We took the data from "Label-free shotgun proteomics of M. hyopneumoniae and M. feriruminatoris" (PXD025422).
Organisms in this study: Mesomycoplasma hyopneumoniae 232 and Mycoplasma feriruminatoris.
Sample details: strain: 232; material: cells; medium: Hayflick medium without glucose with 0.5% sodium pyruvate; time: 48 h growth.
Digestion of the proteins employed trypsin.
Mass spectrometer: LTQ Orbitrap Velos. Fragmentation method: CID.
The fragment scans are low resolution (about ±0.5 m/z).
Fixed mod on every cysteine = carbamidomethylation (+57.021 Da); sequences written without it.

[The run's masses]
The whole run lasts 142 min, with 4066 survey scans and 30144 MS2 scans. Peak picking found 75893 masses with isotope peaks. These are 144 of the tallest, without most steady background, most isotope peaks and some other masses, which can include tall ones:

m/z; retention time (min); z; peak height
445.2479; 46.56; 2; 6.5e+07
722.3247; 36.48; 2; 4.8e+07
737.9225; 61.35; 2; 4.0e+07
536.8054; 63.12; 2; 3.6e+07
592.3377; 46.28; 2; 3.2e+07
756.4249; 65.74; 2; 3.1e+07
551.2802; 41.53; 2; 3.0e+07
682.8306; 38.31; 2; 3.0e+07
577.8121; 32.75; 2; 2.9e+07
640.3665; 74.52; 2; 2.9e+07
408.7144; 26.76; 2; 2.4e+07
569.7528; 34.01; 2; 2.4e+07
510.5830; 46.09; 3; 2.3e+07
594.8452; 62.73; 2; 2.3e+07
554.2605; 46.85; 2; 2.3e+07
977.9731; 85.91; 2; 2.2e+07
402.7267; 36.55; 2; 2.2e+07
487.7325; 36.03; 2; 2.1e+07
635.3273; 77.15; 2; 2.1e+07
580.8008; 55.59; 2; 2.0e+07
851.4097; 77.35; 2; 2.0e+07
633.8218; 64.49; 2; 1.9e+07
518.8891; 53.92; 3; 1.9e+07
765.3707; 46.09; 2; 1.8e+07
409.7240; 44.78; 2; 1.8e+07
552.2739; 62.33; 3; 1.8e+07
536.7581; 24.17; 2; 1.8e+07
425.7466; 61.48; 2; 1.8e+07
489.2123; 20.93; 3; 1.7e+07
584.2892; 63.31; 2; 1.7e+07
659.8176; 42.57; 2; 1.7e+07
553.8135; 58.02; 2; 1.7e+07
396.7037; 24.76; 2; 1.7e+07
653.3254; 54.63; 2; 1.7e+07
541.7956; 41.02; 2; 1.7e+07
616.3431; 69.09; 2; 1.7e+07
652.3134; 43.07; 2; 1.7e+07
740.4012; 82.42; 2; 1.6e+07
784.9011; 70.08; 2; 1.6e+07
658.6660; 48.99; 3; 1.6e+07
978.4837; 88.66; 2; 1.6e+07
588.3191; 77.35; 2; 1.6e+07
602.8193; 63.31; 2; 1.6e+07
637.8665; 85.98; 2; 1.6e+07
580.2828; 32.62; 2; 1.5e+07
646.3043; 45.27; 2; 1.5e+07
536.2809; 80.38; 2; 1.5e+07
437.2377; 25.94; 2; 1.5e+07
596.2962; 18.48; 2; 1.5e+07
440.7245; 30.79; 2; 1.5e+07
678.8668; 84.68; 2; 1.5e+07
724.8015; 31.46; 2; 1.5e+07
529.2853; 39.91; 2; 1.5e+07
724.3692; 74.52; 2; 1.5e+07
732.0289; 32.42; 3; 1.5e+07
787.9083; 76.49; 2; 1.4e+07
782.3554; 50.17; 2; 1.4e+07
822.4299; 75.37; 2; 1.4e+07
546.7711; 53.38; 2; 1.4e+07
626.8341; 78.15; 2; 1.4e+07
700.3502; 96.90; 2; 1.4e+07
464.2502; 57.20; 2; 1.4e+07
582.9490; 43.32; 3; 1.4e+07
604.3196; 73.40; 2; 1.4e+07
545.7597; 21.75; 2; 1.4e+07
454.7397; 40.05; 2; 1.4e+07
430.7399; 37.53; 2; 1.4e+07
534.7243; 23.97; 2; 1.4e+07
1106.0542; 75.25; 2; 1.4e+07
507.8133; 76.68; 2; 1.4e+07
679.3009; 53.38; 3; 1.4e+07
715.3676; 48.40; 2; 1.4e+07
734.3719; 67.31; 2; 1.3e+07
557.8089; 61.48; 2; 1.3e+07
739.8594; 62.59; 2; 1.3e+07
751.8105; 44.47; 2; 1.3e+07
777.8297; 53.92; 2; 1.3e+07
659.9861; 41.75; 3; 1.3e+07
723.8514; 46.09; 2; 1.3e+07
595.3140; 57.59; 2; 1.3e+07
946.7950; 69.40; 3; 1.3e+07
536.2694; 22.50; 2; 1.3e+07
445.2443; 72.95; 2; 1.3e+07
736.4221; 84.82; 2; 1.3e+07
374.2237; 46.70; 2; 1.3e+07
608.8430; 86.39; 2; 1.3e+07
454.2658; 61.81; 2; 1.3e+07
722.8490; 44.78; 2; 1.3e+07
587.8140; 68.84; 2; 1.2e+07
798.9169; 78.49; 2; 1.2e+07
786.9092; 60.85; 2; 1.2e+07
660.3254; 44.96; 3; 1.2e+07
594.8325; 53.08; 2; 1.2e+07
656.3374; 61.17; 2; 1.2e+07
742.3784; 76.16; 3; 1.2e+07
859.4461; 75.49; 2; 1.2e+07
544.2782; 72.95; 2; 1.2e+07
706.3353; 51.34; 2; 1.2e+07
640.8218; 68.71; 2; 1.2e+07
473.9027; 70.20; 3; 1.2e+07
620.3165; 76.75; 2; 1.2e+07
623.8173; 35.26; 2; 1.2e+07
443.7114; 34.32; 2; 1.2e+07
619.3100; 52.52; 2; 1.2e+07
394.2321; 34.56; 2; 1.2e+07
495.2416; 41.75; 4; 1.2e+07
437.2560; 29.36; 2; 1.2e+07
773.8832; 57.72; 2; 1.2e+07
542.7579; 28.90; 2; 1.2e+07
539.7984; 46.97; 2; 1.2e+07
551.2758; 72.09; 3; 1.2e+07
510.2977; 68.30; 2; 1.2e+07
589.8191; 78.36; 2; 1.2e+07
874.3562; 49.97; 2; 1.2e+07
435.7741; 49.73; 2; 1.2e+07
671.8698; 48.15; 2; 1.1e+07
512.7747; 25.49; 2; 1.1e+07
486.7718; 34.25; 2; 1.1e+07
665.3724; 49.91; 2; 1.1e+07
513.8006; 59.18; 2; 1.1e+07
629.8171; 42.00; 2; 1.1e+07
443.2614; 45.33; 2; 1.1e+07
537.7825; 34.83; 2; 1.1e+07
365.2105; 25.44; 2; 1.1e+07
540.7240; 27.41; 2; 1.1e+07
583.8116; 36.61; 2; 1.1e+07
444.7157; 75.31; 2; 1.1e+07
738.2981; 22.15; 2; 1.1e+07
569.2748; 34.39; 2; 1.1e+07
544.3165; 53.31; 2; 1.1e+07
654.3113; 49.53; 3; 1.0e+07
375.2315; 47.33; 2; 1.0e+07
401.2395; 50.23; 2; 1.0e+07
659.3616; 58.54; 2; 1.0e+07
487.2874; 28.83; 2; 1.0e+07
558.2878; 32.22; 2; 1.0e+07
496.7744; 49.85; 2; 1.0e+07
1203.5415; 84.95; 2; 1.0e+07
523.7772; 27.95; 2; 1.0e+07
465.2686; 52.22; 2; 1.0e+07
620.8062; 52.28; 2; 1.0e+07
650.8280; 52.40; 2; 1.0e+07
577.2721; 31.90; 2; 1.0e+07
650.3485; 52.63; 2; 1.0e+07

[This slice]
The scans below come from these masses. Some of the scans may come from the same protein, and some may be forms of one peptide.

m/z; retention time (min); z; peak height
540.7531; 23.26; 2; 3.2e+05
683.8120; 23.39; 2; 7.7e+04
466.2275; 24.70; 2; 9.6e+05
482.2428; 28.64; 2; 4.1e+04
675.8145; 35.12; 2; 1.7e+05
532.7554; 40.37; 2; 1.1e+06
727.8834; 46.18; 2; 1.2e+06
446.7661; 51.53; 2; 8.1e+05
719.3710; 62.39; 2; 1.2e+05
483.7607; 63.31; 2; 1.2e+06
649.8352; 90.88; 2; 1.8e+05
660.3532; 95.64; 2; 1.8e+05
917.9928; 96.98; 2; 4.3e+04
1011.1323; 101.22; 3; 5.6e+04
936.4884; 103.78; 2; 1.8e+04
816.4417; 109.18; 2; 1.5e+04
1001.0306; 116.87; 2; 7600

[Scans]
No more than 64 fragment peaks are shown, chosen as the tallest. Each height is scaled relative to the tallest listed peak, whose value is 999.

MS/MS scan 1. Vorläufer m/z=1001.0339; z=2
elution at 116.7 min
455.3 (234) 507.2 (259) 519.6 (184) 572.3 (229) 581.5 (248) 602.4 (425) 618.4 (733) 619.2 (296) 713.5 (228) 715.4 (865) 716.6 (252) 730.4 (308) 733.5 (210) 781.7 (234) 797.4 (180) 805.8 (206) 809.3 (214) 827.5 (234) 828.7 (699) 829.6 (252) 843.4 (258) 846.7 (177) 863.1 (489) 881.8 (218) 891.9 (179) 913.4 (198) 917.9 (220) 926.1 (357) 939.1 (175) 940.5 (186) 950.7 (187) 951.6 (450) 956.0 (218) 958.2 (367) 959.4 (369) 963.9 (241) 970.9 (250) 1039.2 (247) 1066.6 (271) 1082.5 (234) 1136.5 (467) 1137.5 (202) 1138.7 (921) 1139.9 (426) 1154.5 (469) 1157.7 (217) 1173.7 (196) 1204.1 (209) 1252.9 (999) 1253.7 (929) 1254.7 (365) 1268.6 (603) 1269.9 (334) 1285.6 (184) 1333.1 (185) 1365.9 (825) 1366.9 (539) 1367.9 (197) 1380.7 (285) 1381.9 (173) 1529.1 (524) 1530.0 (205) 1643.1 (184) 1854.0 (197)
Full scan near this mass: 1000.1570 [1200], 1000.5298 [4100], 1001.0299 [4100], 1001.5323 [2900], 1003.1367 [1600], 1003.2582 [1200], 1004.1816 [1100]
What each peak is: 602.4 [y5]; 715.4 [y6 +L]; 828.7 [y7 +I]; 1138.7 [y9 +FY]; 1252.9 [y10 +N]; 1365.9 [y11 +L]; 1529.1 [y12 +Y]; 1643.1 [y13 +N]; 455.3 [b5-NH3]; 618.4 [b6-NH3]; 730.4 [b7-H2O]; 619.2 [b6-NH3 M+1]; 716.6 [y6 M+1]; 829.6 [y7 M+1]; 1139.9 [y9 M+1]; 1253.7 [y10 M+1]; 1366.9 [y11 M+1]; 1530.0 [y12 M+1]
Assignment: QSAANYLNFYILDQVLK at M+1
ID confidence: secure, 99%

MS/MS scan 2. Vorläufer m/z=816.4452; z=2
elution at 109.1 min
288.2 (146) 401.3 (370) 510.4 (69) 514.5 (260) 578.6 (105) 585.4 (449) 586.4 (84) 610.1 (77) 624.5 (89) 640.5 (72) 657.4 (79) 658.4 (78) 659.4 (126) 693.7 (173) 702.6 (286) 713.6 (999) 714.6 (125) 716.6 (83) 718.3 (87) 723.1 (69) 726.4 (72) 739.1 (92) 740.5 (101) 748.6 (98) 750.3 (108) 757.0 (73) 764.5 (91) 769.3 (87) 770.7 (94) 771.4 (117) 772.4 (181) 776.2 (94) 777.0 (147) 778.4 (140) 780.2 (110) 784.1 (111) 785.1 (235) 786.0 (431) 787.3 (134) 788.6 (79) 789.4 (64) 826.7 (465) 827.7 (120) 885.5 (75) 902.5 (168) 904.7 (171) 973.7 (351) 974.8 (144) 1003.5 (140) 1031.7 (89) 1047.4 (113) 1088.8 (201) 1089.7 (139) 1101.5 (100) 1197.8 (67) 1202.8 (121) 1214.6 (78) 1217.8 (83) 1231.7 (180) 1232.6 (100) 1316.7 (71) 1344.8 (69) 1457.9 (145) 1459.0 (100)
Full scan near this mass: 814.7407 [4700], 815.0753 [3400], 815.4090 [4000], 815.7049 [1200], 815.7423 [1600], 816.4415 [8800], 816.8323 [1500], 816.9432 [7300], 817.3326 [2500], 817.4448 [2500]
What each peak is: 401.3 [y3 +LIR]; 514.5 [y4 +L]; 585.4 [y5 +A]; 713.6 [y6 +Q]; 826.7 [y7 +I]; 973.7 [y8 +F]; 1088.8 [y9 +D]; 1202.8 [y10 +N]; 702.6 [y12^2+ +SN]; 659.4 [b6]; 1047.4 [b9 +FIQ]; 1231.7 [b11 +AL]; 1344.8 [b12 +L]; 1457.9 [b13 +I]; 788.6 [b7-H2O]; 902.5 [b8-NH3]; 1101.5 [b10-NH3]; 1214.6 [b11-NH3]; 778.4 [a7]; 288.2 [a3 or y2]; 586.4 [y5 M+1]; 714.6 [y6 M+1]; 827.7 [y7 M+1]; 974.8 [y8 M+1]; 1089.7 [y9 M+1]; 1232.6 [b11 M+1]; 1459.0 [b13 M+1]
Assignment: DISNNDFIQALLIR
ID confidence: secure, 99%

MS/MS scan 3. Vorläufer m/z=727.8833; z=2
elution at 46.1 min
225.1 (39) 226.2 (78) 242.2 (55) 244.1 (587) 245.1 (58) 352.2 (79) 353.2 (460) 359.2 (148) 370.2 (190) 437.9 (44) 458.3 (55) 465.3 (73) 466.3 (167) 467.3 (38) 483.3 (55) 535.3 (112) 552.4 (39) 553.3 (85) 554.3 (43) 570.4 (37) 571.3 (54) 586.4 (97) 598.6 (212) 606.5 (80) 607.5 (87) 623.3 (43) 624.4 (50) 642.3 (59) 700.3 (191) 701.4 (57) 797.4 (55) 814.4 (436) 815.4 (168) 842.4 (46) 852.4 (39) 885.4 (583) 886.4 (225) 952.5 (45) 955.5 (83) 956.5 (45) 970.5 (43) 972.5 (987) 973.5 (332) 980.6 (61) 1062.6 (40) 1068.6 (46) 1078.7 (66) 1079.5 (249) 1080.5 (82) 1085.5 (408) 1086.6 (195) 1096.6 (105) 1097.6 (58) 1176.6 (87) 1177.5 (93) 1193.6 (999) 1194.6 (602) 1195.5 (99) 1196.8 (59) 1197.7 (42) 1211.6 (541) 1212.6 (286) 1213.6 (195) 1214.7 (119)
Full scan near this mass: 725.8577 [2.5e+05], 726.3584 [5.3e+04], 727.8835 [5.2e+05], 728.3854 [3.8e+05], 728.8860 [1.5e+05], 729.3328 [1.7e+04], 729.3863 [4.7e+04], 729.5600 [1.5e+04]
What each peak is: 244.1 [y2 +PK]; 359.2 [y3 +D]; 458.3 [y4 +V]; 586.4 [y5 +Q]; 700.3 [y6 +N]; 814.4 [y7 +N]; 885.4 [y8 +A]; 972.5 [y9 +S]; 1085.5 [y10 +L]; 1213.6 [y11 +Q]; 607.5 [y11^2+]; 242.2 [b2 +QL]; 370.2 [b3 +Q]; 483.3 [b4 +L]; 570.4 [b5 +S]; 1096.6 [b10]; 1211.6 [b11 +D]; 226.2 [y2-H2O]; 797.4 [y7-NH3]; 955.5 [y9-NH3]; 225.1 [b2-NH3]; 352.2 [b3-H2O]; 353.2 [b3-NH3]; 465.3 [b4-H2O]; 466.3 [b4-NH3]; 552.4 [b5-H2O]; 553.3 [b5-NH3]; 623.3 [b6-H2O]; 624.4 [b6-NH3]; 852.4 [b8-NH3]; 980.6 [b9-NH3]; 1079.5 [b10-NH3]; 1193.6 [b11-H2O]; 467.3 [b4-NH3 M+1]; 701.4 [y6 M+1]; 815.4 [y7 M+1]; 886.4 [y8 M+1]; 956.5 [y9-NH3 M+1]; 973.5 [y9 M+1]; 1080.5 [b10-NH3 M+1]; 1086.6 [y10 M+1]; 1097.6 [b10 M+1]; 1194.6 [b11-H2O M+1]; 1212.6 [b11 M+1]; 1214.7 [y11 M+1]
Assignment: QLQLSANNQVDPK
ID confidence: secure, 99%

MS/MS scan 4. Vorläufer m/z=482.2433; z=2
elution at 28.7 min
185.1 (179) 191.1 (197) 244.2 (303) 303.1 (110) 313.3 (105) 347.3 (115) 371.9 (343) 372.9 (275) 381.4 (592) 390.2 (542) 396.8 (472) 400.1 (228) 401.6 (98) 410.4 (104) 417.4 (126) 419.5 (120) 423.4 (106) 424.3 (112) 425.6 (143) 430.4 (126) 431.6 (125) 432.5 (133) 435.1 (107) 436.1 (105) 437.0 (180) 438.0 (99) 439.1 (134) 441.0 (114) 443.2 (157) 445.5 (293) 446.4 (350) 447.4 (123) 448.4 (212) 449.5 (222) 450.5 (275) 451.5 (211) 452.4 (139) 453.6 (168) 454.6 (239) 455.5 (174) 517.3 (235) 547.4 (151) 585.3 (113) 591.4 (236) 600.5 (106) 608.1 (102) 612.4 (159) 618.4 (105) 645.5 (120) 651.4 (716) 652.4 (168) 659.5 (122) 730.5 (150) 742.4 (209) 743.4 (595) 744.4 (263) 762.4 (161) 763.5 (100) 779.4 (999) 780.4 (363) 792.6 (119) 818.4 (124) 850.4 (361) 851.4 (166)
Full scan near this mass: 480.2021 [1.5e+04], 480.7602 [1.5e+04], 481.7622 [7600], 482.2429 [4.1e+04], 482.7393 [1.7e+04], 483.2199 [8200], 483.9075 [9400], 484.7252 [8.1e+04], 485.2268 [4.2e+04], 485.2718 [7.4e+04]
What each peak is: 244.2 [y2 +PK]; 651.4 [y5 +YDE]; 779.4 [y6 +Q]; 390.2 [y6^2+]; 850.4 [y7 +A]; 185.1 [b2 +IA]; 313.3 [b3 +Q]; 591.4 [b5 +YD]; 762.4 [y6-NH3]; 652.4 [y5 M+1]; 763.5 [y6-NH3 M+1]; 780.4 [y6 M+1]; 851.4 [y7 M+1]
Assignment: IAQYDEPK
ID confidence: uncertain, 60%

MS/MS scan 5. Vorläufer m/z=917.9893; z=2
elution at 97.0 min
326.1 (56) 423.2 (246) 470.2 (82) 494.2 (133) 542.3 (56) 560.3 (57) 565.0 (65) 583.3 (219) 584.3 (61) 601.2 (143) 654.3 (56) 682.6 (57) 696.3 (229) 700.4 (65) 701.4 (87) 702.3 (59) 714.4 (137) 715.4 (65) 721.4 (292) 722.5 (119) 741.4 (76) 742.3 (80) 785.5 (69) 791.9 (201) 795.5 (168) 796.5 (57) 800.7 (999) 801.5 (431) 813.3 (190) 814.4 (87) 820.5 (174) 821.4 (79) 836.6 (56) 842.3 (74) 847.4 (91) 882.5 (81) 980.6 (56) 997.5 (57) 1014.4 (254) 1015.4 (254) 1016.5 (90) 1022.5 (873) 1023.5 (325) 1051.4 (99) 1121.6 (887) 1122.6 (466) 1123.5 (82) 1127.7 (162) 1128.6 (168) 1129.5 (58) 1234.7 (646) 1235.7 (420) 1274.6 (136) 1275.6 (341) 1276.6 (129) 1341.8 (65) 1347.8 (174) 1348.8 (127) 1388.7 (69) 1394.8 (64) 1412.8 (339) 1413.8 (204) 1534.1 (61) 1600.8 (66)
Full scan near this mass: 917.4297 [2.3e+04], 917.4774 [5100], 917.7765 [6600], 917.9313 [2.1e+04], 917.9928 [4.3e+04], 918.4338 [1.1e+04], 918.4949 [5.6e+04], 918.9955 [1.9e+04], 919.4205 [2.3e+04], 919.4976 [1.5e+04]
What each peak is: 423.2 [y3 +YLK]; 494.2 [y4 +A]; 721.4 [y6 +NL]; 820.5 [y7 +V]; 1022.5 [y9 +DS]; 1121.6 [y10 +V]; 1234.7 [y11 +I]; 1347.8 [y12 +I]; 882.5 [y16^2+]; 601.2 [b6]; 714.4 [b7 +I]; 813.3 [b8 +V]; 1015.4 [b10 +DS]; 1341.8 [b13 +VNL]; 1412.8 [b14 +A]; 470.2 [b5-H2O]; 583.3 [b6-H2O]; 696.3 [b7-H2O]; 795.5 [b8-H2O]; 997.5 [b10-H2O]; 1394.8 [b14-H2O]; 584.3 [b6-H2O M+1]; 715.4 [b7 M+1]; 722.5 [y6 M+1]; 796.5 [b8-H2O M+1]; 814.4 [b8 M+1]; 821.4 [y7 M+1]; 1016.5 [b10 M+1]; 1023.5 [y9 M+1]; 1122.6 [y10 M+1]; 1235.7 [y11 M+1]; 1348.8 [y12 M+1]; 1413.8 [b14 M+1]
Assignment: ATEGEIIVDSVNLAYLK
ID confidence: secure, 99%

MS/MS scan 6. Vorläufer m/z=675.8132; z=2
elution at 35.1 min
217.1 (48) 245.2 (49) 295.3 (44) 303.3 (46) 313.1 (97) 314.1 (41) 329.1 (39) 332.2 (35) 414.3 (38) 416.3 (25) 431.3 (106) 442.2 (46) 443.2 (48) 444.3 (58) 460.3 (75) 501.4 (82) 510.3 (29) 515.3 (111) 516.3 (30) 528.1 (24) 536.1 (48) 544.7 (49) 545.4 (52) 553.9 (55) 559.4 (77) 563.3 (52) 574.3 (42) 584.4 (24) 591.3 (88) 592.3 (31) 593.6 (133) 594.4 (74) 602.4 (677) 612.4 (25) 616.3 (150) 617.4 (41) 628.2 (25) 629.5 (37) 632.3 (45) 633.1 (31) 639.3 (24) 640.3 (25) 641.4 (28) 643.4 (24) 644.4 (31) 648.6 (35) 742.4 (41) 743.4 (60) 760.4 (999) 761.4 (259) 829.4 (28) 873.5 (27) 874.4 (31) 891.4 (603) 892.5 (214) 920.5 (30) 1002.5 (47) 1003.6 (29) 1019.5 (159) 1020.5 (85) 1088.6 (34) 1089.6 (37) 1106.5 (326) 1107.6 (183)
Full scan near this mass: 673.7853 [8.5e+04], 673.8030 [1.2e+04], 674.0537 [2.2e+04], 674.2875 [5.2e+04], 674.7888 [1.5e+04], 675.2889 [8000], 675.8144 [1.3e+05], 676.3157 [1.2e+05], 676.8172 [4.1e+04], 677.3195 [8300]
What each peak is: 303.3 [y2 +QR]; 431.3 [y3 +Q]; 559.4 [y4 +Q]; 616.3 [y5 +G]; 760.4 [y7 +SG]; 891.4 [y8 +M]; 1019.5 [y9 +Q]; 510.3 [y9^2+]; 1106.5 [y10 +S]; 602.4 [y11^2+ +P]; 245.2 [b2 +FP]; 332.2 [b3 +S]; 460.3 [b4 +Q]; 591.3 [b5 +M]; 920.5 [b9]; 414.3 [y3-NH3]; 742.4 [y7-H2O]; 743.4 [y7-NH3]; 873.5 [y8-H2O]; 874.4 [y8-NH3]; 1002.5 [y9-NH3]; 501.4 [y9-H2O^2+]; 1088.6 [y10-H2O]; 1089.6 [y10-NH3]; 593.6 [y11-H2O^2+]; 442.2 [b4-H2O]; 443.2 [b4-NH3]; 574.3 [b5-NH3]; 217.1 [a2]; 563.3 [a5]; 592.3 [b5 M+1]; 617.4 [y5 M+1]; 761.4 [y7 M+1]; 892.5 [y8 M+1]; 1003.6 [y9-NH3 M+1]; 1020.5 [y9 M+1]; 1107.6 [y10 M+1]
Assignment: FPSQMSGGQQQR
ID confidence: secure, 99%

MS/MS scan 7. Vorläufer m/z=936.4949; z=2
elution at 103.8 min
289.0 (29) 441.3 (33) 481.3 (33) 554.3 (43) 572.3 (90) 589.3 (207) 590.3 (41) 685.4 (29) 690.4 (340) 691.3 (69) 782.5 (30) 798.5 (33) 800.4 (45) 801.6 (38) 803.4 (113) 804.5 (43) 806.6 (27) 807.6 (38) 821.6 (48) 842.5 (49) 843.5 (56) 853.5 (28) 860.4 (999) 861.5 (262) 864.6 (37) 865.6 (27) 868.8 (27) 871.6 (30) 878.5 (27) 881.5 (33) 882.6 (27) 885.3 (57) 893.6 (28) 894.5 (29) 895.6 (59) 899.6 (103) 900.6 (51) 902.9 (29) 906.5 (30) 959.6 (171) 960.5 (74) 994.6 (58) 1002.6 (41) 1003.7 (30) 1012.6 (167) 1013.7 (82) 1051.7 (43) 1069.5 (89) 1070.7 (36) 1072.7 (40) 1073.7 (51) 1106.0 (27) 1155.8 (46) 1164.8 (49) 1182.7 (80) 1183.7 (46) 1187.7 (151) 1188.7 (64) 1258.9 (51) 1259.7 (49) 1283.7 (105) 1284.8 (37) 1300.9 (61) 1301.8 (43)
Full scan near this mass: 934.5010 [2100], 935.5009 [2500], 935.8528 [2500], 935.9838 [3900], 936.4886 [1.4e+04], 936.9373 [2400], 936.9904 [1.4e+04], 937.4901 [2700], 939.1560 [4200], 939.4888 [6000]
What each peak is: 289.0 [y2 +NR]; 589.3 [y5 +GNE]; 690.4 [y6 +T]; 803.4 [y7 +L]; 860.4 [y8 +G]; 959.6 [y9 +V]; 1072.7 [y10 +L]; 1187.7 [y11 +D]; 572.3 [b5]; 685.4 [b6 +I]; 800.4 [b7 +D]; 1012.6 [b9 +LV]; 1069.5 [b10 +G]; 1182.7 [b11 +L]; 441.3 [b4-H2O]; 554.3 [b5-H2O]; 782.5 [b7-H2O]; 895.6 [b8-H2O]; 994.6 [b9-H2O]; 1051.7 [b10-H2O]; 1283.7 [b12 or y12-NH3]; 590.3 [y5 M+1]; 691.3 [y6 M+1]; 804.5 [y7 M+1]; 861.5 [y8 M+1]; 960.5 [y9 M+1]; 1013.7 [b9 M+1]; 1070.7 [b10 M+1]; 1183.7 [b11 M+1]; 1188.7 [y11 M+1]
Assignment: EITDIIDLVGLTGNENR
ID confidence: probable, 90%

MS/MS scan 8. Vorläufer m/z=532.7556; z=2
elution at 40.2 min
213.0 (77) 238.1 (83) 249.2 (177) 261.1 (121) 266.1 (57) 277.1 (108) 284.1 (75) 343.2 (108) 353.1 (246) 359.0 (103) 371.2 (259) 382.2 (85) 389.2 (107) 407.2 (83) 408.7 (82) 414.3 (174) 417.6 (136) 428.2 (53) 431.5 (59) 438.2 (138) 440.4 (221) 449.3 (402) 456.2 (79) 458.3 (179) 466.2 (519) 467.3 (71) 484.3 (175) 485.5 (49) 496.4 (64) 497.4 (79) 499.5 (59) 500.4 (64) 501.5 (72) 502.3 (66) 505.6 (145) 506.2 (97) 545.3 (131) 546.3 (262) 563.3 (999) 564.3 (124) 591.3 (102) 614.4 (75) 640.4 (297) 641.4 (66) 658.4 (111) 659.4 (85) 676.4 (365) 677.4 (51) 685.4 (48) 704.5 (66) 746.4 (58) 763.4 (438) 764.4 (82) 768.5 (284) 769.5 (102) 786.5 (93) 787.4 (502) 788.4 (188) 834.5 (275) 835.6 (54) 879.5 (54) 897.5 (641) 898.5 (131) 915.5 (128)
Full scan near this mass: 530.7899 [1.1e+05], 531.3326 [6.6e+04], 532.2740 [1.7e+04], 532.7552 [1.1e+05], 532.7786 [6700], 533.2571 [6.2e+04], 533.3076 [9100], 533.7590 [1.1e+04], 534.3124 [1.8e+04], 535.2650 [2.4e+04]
What each peak is: 407.2 [y3 +QEM]; 563.3 [y4 +R]; 676.4 [y5 +L]; 763.4 [y6 +S]; 382.2 [y6^2+]; 834.5 [y7 +A]; 389.2 [b4]; 502.3 [b5 +L]; 658.4 [b6 +R]; 786.5 [b7 +Q]; 915.5 [b8 +E]; 546.3 [y4-NH3]; 746.4 [y6-NH3]; 213.0 [b2-H2O]; 284.1 [b3-H2O]; 371.2 [b4-H2O]; 484.3 [b5-H2O]; 640.4 [b6-H2O]; 768.5 [b7-H2O]; 897.5 [b8-H2O]; 564.3 [y4 M+1]; 677.4 [y5 M+1]; 764.4 [y6 M+1]; 769.5 [b7-H2O M+1]; 835.6 [y7 M+1]
Assignment: ETASLRQEM
ID confidence: secure, 99%

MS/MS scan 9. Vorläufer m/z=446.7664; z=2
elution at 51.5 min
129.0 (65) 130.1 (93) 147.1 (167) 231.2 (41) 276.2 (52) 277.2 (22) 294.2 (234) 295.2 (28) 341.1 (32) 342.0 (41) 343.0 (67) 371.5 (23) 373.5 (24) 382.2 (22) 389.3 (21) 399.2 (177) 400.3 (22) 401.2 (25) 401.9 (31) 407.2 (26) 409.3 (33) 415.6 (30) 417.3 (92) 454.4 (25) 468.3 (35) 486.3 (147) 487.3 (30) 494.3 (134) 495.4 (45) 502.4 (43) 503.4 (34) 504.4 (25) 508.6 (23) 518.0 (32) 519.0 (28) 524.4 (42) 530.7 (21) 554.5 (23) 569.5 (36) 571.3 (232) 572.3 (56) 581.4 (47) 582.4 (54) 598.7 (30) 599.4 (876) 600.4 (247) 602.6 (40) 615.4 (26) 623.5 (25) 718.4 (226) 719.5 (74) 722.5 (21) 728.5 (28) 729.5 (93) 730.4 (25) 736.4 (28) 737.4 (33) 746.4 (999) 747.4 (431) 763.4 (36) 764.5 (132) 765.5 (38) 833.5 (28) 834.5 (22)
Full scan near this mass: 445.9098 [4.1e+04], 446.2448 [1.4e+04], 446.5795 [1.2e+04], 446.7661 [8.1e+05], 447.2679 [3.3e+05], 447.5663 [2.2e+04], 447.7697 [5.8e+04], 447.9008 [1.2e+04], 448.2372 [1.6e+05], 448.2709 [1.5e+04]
What each peak is: 147.1 [y1 +K]; 294.2 [y2 +F]; 407.2 [y3 +L]; 494.3 [y4 +S]; 736.4 [y6 +LE]; 399.2 [b3 +RLE]; 486.3 [b4 +S]; 599.4 [b5 +L]; 746.4 [b6 +F]; 130.1 [y1-NH3]; 276.2 [y2-H2O]; 389.3 [y3-H2O]; 382.2 [b3-NH3]; 468.3 [b4-H2O]; 581.4 [b5-H2O]; 582.4 [b5-NH3]; 728.5 [b6-H2O]; 729.5 [b6-NH3]; 571.3 [a5]; 718.4 [y6-H2O or a6]; 400.3 [b3 M+1]; 487.3 [b4 M+1]; 495.4 [y4 M+1]; 600.4 [b5 M+1]; 730.4 [b6-NH3 M+1]; 747.4 [b6 M+1]
Assignment: RLESLFK
ID confidence: secure, 99%

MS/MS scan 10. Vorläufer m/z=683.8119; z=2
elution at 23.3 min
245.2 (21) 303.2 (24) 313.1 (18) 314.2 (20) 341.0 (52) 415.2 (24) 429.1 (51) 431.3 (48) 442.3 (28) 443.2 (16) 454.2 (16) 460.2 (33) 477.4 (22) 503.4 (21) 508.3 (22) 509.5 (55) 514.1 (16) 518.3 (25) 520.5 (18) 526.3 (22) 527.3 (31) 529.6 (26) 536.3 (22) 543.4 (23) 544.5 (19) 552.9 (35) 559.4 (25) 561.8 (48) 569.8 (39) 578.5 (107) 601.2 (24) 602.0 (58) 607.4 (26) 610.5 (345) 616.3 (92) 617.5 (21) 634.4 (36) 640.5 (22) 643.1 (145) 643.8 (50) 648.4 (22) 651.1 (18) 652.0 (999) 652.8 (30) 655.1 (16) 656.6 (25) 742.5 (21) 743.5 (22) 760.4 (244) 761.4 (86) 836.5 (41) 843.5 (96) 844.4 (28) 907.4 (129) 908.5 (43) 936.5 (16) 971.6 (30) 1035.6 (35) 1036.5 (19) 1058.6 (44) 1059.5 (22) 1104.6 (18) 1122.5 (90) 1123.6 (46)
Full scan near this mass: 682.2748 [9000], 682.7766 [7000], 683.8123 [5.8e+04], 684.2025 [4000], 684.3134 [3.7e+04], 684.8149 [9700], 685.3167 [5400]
Against scan 6, the neutral mass is about 16.00 Da heavier. The peaks in common include that scan's b2, b4, y2, y3, y4, y5 and y7. Shifted by that mass, divided by the ion's charge: that scan's b5 to 607.4, b9 to 936.5, y8 to 907.4, y9 to 1035.6, y9^2+ to 518.3.
What each peak is: 303.2 [y2 +QR]; 431.3 [y3 +Q]; 559.4 [y4 +Q]; 616.3 [y5 +G]; 760.4 [y7 +SG]; 907.4 [y8 +M[Oxidation]]; 1035.6 [y9 +Q]; 518.3 [y9^2+]; 1122.5 [y10 +S]; 561.8 [y10^2+]; 610.5 [y11^2+ +P]; 245.2 [b2 +FP]; 460.2 [b4 +SQ]; 607.4 [b5 +M[Oxidation]]; 936.5 [b9]; 742.5 [y7-H2O]; 743.5 [y7-NH3]; 314.2 [b3-H2O]; 442.3 [b4-H2O]; 761.4 [y7 M+1]; 1123.6 [y10 M+1]
Assignment: FPSQM[Oxidation]SGGQQQR
ID confidence: secure, 99%

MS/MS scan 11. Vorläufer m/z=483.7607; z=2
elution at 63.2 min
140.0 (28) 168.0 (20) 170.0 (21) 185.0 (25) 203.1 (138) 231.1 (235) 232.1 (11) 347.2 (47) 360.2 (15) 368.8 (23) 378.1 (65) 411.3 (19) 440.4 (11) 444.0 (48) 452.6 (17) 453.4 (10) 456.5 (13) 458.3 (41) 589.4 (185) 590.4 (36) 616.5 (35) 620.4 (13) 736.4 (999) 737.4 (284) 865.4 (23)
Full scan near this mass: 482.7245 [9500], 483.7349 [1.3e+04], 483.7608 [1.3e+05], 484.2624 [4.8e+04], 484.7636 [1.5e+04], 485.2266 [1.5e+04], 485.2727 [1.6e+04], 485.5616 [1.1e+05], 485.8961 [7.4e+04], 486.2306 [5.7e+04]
What each peak is: 347.2 [y3 +SIK]; 589.4 [y5 +LE]; 736.4 [y6 +F]; 368.8 [y6^2+]; 865.4 [y7 +E]; 231.1 [b2 +TE]; 378.1 [b3 +F]; 458.3 [y4-H2O]; 360.2 [b3-H2O]; 203.1 [a2]; 590.4 [y5 M+1]; 737.4 [y6 M+1]
Assignment: TEFLESIK
ID confidence: secure, 99%

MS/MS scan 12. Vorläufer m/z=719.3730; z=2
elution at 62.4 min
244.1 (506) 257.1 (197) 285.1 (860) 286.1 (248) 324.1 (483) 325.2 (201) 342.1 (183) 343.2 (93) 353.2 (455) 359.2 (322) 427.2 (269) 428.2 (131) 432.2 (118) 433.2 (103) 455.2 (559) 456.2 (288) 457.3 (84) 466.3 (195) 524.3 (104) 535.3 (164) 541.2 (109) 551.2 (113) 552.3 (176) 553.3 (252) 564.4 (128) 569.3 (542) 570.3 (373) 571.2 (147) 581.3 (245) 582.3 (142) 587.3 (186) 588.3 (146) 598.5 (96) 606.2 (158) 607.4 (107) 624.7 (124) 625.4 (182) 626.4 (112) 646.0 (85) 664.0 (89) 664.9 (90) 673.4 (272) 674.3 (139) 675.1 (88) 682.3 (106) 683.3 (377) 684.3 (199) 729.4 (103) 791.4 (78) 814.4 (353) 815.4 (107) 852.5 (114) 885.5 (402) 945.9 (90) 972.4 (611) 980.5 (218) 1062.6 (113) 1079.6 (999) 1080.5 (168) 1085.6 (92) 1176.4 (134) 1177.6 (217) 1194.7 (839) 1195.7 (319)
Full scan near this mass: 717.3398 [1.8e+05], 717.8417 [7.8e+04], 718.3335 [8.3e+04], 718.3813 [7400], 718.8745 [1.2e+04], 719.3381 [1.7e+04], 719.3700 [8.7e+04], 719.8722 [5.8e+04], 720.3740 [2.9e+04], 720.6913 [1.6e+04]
Against scan 3, this peptide measures about 17.02 Da lighter. The peaks in common include scan 3's y2, y3, y7, y8, y9 and y10. Moved by the same mass: scan 3's b3 to 353.2, b4 to 466.3, b5 to 553.3, b10 to 1079.6, b11 to 1194.7.
What each peak is: 244.1 [y2 +PK]; 359.2 [y3 +D]; 814.4 [y7]; 885.5 [y8 +A]; 972.4 [y9 +S]; 1085.6 [y10 +L]; 664.0 [y12^2+ +LQ]; 353.2 [b3 +[Gln->pyro-Glu]-QLQ]; 466.3 [b4 +L]; 553.3 [b5 +S]; 852.5 [b8 +ANN]; 980.5 [b9 +Q]; 1079.6 [b10 +V]; 1194.7 [b11 +D]; 569.3 [y5-NH3]; 683.3 [y6-NH3]; 535.3 [b5-H2O]; 1177.6 [b11-NH3]; 684.3 [y6-NH3 M+1]; 815.4 [y7 M+1]; 1080.5 [b10 M+1]; 1195.7 [b11 M+1]
Assignment: [Gln->pyro-Glu]-QLQLSANNQVDPK
ID confidence: secure, 99%

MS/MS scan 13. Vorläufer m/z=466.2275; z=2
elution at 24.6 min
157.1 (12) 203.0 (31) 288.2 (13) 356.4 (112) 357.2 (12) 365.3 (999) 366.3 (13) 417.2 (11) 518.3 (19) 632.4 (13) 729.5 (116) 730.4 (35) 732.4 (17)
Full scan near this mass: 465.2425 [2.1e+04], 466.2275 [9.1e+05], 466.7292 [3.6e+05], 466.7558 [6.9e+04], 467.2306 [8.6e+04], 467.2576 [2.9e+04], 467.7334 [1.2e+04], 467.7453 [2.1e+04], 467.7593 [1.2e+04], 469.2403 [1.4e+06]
What each peak is: 288.2 [y2 +LR]; 417.2 [y3 +E]; 729.5 [y6 +PNT]; 365.3 [y6^2+]; 203.0 [b2 +SD]; 157.1 [y1-H2O]; 356.4 [y6-H2O^2+]; 730.4 [y6 M+1]
Assignment: SDPNTELR
ID confidence: secure, 99%

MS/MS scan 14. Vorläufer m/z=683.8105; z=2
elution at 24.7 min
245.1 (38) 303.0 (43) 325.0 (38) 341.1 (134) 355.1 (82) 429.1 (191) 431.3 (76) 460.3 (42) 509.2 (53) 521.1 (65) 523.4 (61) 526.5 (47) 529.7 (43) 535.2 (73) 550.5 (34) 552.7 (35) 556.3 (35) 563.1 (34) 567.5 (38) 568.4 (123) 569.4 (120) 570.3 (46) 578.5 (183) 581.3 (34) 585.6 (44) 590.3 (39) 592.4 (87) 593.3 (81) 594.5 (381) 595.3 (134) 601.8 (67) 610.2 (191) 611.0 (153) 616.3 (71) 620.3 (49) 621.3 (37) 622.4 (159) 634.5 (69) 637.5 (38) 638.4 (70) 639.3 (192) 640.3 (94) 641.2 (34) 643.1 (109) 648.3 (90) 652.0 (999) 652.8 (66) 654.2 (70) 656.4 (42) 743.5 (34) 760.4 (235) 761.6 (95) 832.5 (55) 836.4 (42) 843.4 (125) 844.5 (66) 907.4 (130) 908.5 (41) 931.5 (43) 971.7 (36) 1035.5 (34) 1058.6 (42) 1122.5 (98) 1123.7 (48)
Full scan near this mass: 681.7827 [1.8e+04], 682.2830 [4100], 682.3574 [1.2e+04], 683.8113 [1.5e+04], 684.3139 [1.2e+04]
Same precursor as scan 10. The peaks in common include scan 10's y2, y3, y5, y7, y8, y9, y10 and y11^2+.
What each peak is: 303.0 [y2 +QR]; 431.3 [y3 +Q]; 616.3 [y5 +GQ]; 760.4 [y7 +SG]; 907.4 [y8 +M[Oxidation]]; 1035.5 [y9 +Q]; 1122.5 [y10 +S]; 610.2 [y11^2+ +P]; 245.1 [b2 +FP]; 460.3 [b4 +SQ]; 656.4 [y6-NH3]; 590.3 [b5-NH3]; 761.6 [y7 M+1]; 908.5 [y8 M+1]; 1123.7 [y10 M+1]
Assignment: FPSQM[Oxidation]SGGQQQR
ID confidence: probable, 90%

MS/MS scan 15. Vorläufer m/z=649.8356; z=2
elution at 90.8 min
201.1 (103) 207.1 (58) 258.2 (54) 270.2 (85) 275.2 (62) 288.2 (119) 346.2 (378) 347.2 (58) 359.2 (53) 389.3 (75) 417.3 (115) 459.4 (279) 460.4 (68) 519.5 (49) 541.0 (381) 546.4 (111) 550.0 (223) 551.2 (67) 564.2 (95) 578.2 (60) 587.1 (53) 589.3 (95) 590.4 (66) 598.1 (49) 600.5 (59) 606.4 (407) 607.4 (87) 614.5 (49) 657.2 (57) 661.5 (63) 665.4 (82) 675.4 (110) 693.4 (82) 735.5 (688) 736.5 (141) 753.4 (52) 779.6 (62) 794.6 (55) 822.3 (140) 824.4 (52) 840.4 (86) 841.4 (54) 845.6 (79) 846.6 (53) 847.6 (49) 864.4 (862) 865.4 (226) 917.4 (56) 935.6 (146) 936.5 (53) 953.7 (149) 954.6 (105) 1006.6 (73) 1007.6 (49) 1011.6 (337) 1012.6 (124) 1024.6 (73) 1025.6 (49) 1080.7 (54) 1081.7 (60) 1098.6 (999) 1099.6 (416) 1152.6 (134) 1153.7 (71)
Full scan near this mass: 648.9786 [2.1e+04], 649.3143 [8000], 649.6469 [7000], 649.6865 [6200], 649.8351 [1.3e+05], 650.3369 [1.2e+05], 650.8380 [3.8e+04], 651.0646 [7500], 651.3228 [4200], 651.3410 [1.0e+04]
What each peak is: 275.2 [y2 +QK]; 346.2 [y3 +A]; 459.4 [y4 +L]; 606.4 [y5 +F]; 735.5 [y6 +E]; 864.4 [y7 +E]; 1011.6 [y8 +F]; 1098.6 [y9 +S]; 550.0 [y9^2+]; 201.1 [b2 +SL]; 288.2 [b3 +S]; 564.2 [b5 +FE]; 693.4 [b6 +E]; 840.4 [b7 +F]; 1024.6 [b9 +LA]; 1152.6 [b10 +Q]; 258.2 [y2-NH3]; 589.3 [y5-NH3]; 1080.7 [y9-H2O]; 541.0 [y9-H2O^2+]; 270.2 [b3-H2O]; 417.3 [b4-H2O]; 675.4 [b6-H2O]; 935.6 [b8-H2O]; 1006.6 [b9-H2O]; 460.4 [y4 M+1]; 607.4 [y5 M+1]; 736.5 [y6 M+1]; 841.4 [b7 M+1]; 865.4 [y7 M+1]; 1007.6 [b9-H2O M+1]; 1012.6 [y8 M+1]; 1025.6 [b9 M+1]; 1099.6 [y9 M+1]; 1153.7 [b10 M+1]
Assignment: SLSFEEFLAQK
ID confidence: secure, 99%

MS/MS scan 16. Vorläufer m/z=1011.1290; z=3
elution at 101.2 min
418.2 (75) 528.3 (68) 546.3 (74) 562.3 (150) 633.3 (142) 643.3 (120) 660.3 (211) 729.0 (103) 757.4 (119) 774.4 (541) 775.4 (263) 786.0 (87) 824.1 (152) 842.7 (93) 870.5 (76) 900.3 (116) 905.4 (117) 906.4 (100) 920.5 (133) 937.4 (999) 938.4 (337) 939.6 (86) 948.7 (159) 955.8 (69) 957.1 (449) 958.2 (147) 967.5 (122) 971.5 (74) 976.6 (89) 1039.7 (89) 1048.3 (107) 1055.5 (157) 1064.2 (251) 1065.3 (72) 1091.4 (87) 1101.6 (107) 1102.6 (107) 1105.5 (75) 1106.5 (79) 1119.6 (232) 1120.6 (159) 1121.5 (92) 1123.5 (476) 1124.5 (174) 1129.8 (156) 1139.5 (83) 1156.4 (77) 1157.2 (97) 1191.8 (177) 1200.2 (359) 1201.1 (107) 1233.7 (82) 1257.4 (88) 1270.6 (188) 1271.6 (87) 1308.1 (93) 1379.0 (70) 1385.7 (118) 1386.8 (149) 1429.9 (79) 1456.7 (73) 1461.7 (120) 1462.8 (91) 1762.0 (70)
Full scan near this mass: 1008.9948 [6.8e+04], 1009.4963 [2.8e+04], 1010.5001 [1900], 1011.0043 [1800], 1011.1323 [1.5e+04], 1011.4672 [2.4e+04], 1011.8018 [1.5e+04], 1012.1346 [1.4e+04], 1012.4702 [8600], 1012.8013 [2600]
What each peak is: 418.2 [y3 +NER]; 546.3 [y4 +Q]; 660.3 [y5 +N]; 774.4 [y6 +N]; 937.4 [y7 +Y]; 1123.5 [y8 +W]; 562.3 [y8^2+]; 1270.6 [y9 +F]; 1385.7 [y10 +D]; 1456.7 [y11 +A]; 729.0 [y11^2+]; 786.0 [y12^2+ +N]; 842.7 [y13^2+ +L]; 900.3 [y14^2+ +D]; 957.1 [y15^2+ +N]; 1064.2 [y17^2+ +TL]; 1156.4 [y19^2+ +NA]; 1200.2 [y20^2+ +S]; 633.3 [b5]; 905.4 [b8 +SNA]; 1119.6 [b10 +TL]; 1233.7 [b11 +N]; 1461.7 [b13 +DL]; 824.1 [b15^2+ +NA]; 1762.0 [b16 +D]; 1048.3 [b18^2+ +FW]; 1129.8 [b19^2+ +Y]; 1308.1 [b22^2+ +NNQ]; 528.3 [y4-H2O]; 643.3 [y5-NH3]; 757.4 [y6-NH3]; 920.5 [y7-NH3]; 1105.5 [y8-H2O]; 1106.5 [y8-NH3]; 1386.8 [y23-H2O^2+]; 1101.6 [b10-H2O]; 775.4 [y6 M+1]; 938.4 [y7 M+1]; 1120.6 [b10 M+1]; 1124.5 [y8 M+1]; 1271.6 [y9 M+1]; 1462.8 [b13 M+1]
Assignment: LQDYISNATLNDLNADFWYNNQNER
ID confidence: secure, 99%

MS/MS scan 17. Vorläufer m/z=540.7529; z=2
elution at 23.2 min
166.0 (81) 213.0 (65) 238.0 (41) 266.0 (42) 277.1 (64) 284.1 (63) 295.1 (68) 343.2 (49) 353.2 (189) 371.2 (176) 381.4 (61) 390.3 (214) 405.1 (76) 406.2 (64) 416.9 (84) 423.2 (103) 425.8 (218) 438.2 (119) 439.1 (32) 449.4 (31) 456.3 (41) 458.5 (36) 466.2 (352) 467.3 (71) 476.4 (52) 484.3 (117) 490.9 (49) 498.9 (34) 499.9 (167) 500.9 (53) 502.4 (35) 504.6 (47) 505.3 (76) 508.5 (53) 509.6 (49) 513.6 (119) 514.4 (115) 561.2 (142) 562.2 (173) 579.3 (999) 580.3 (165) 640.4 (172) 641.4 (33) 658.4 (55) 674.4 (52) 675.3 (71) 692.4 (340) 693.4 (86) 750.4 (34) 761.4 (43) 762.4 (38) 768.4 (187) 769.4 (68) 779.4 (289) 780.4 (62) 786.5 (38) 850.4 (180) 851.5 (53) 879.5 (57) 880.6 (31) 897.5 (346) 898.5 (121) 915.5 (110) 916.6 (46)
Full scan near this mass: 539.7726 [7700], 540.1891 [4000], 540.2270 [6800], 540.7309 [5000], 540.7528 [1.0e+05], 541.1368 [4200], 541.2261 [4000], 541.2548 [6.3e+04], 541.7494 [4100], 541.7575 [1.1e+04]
Against scan 8, this peptide measures about 15.99 Da heavier. Shared peaks include that scan's b5, b6, b7 and b8. Shifted by that mass, divided by the ion's charge: scan 8's y3 to 423.2, y4 to 579.3, y5 to 692.4, y6 to 779.4, y6^2+ to 390.3.
What each peak is: 166.0 [y1 +M[Oxidation]]; 295.1 [y2 +E]; 423.2 [y3 +Q]; 579.3 [y4 +R]; 692.4 [y5 +L]; 779.4 [y6 +S]; 390.3 [y6^2+]; 850.4 [y7 +A]; 425.8 [y7^2+]; 476.4 [y8^2+ +T]; 502.4 [b5]; 658.4 [b6 +R]; 786.5 [b7 +Q]; 915.5 [b8 +E]; 277.1 [y2-H2O]; 405.1 [y3-H2O]; 561.2 [y4-H2O]; 562.2 [y4-NH3]; 674.4 [y5-H2O]; 675.3 [y5-NH3]; 761.4 [y6-H2O]; 416.9 [y7-H2O^2+]; 213.0 [b2-H2O]; 284.1 [b3-H2O]; 371.2 [b4-H2O]; 484.3 [b5-H2O]; 640.4 [b6-H2O]; 768.4 [b7-H2O]; 897.5 [b8-H2O]; 580.3 [y4 M+1]; 693.4 [y5 M+1]; 780.4 [y6 M+1]; 851.5 [y7 M+1]; 916.6 [b8 M+1]
Assignment: ETASLRQEM[Oxidation]
ID confidence: secure, 99%

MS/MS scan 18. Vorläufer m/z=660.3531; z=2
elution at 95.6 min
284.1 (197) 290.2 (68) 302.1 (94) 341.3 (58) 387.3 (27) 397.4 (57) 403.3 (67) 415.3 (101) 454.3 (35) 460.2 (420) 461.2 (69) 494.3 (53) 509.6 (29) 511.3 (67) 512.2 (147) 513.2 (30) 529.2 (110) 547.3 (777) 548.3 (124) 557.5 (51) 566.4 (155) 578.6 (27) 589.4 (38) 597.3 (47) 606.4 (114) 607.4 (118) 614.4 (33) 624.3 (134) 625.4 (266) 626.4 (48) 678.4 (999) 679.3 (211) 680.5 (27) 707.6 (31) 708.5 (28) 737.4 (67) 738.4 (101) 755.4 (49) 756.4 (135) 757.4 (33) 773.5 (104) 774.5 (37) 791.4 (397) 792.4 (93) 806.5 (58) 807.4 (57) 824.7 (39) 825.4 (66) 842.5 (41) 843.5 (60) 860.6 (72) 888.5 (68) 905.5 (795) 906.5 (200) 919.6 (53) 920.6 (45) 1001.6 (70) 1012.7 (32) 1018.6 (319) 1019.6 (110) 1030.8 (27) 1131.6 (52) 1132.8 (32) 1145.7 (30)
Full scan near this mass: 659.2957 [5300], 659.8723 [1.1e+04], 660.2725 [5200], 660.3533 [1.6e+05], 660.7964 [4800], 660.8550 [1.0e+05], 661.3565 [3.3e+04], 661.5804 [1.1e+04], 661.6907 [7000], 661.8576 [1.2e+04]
What each peak is: 290.2 [y2 +DR]; 403.3 [y3 +L]; 460.2 [y4 +G]; 547.3 [y5 +S]; 678.4 [y6 +M]; 791.4 [y7 +L]; 905.5 [y8 +N]; 1018.6 [y9 +L]; 1131.6 [y10 +I]; 566.4 [y10^2+]; 302.1 [b3 +STI]; 415.3 [b4 +L]; 529.2 [b5 +N]; 773.5 [b7 +LM]; 860.6 [b8 +S]; 1145.7 [b11 +GLD]; 888.5 [y8-NH3]; 1001.6 [y9-NH3]; 284.1 [b3-H2O]; 397.4 [b4-H2O]; 511.3 [b5-H2O]; 512.2 [b5-NH3]; 624.3 [b6-H2O]; 625.4 [b6-NH3]; 755.4 [b7-H2O]; 756.4 [b7-NH3]; 842.5 [b8-H2O]; 843.5 [b8-NH3]; 1012.7 [b10-H2O]; 387.3 [a4]; 614.4 [a6]; 461.2 [y4 M+1]; 513.2 [b5-NH3 M+1]; 548.3 [y5 M+1]; 626.4 [b6-NH3 M+1]; 679.3 [y6 M+1]; 757.4 [b7-NH3 M+1]; 792.4 [y7 M+1]; 906.5 [y8 M+1]; 1019.6 [y9 M+1]; 1132.8 [y10 M+1]
Assignment: STILNLMSGLDR
ID confidence: secure, 99%

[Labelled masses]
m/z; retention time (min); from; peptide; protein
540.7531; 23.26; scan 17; ETASLRQEM[Oxidation]; -
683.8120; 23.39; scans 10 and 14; FPSQM[Oxidation]SGGQQQR; ABC transporter ATP-binding protein (A0ABD4SYA1)
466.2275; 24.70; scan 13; SDPNTELR; mhp363
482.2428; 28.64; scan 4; IAQYDEPK (uncertain); potA, if the peptide is right
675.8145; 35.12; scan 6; FPSQMSGGQQQR; ABC transporter ATP-binding protein (A0ABD4SYA1)
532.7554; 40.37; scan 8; ETASLRQEM; -
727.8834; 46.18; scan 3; QLQLSANNQVDPK; mhp363
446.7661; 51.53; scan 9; RLESLFK; mhp363
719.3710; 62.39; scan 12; [Gln->pyro-Glu]-QLQLSANNQVDPK; mhp363
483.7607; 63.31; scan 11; TEFLESIK; mhp363
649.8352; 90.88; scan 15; SLSFEEFLAQK; ABC transporter ATP-binding protein (A0ABD4SYA1)
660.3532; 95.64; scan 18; STILNLMSGLDR; ABC transporter ATP-binding protein (A0ABD4SYA1)
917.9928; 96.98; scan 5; ATEGEIIVDSVNLAYLK; ABC transporter ATP-binding protein (A0ABD4SYA1)
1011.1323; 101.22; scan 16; LQDYISNATLNDLNADFWYNNQNER; mhp363
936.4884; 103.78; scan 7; EITDIIDLVGLTGNENR; potA
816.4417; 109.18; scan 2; DISNNDFIQALLIR; mhp363
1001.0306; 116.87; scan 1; QSAANYLNFYILDQVLK at M+1; mhp363

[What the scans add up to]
- Scans 1, 2, 3, 9, 11, 12, 13 and 16: 7 peptides of Membrane protein P80 (mhp363, Q600U1, Mesomycoplasma hyopneumoniae). These scans cover residues 562-574, 587-600, 621-645, 650-674, 679-686 and 692-698 of its 701 residues.
- Scans 5, 6, 10, 14, 15 and 18: 4 peptides of ABC transporter ATP-binding protein (FEF30_02835, A0ABD4SYA1, Mesomycoplasma hyopneumoniae). These scans cover residues 105-133, 196-207 and 284-294 of its 299 residues.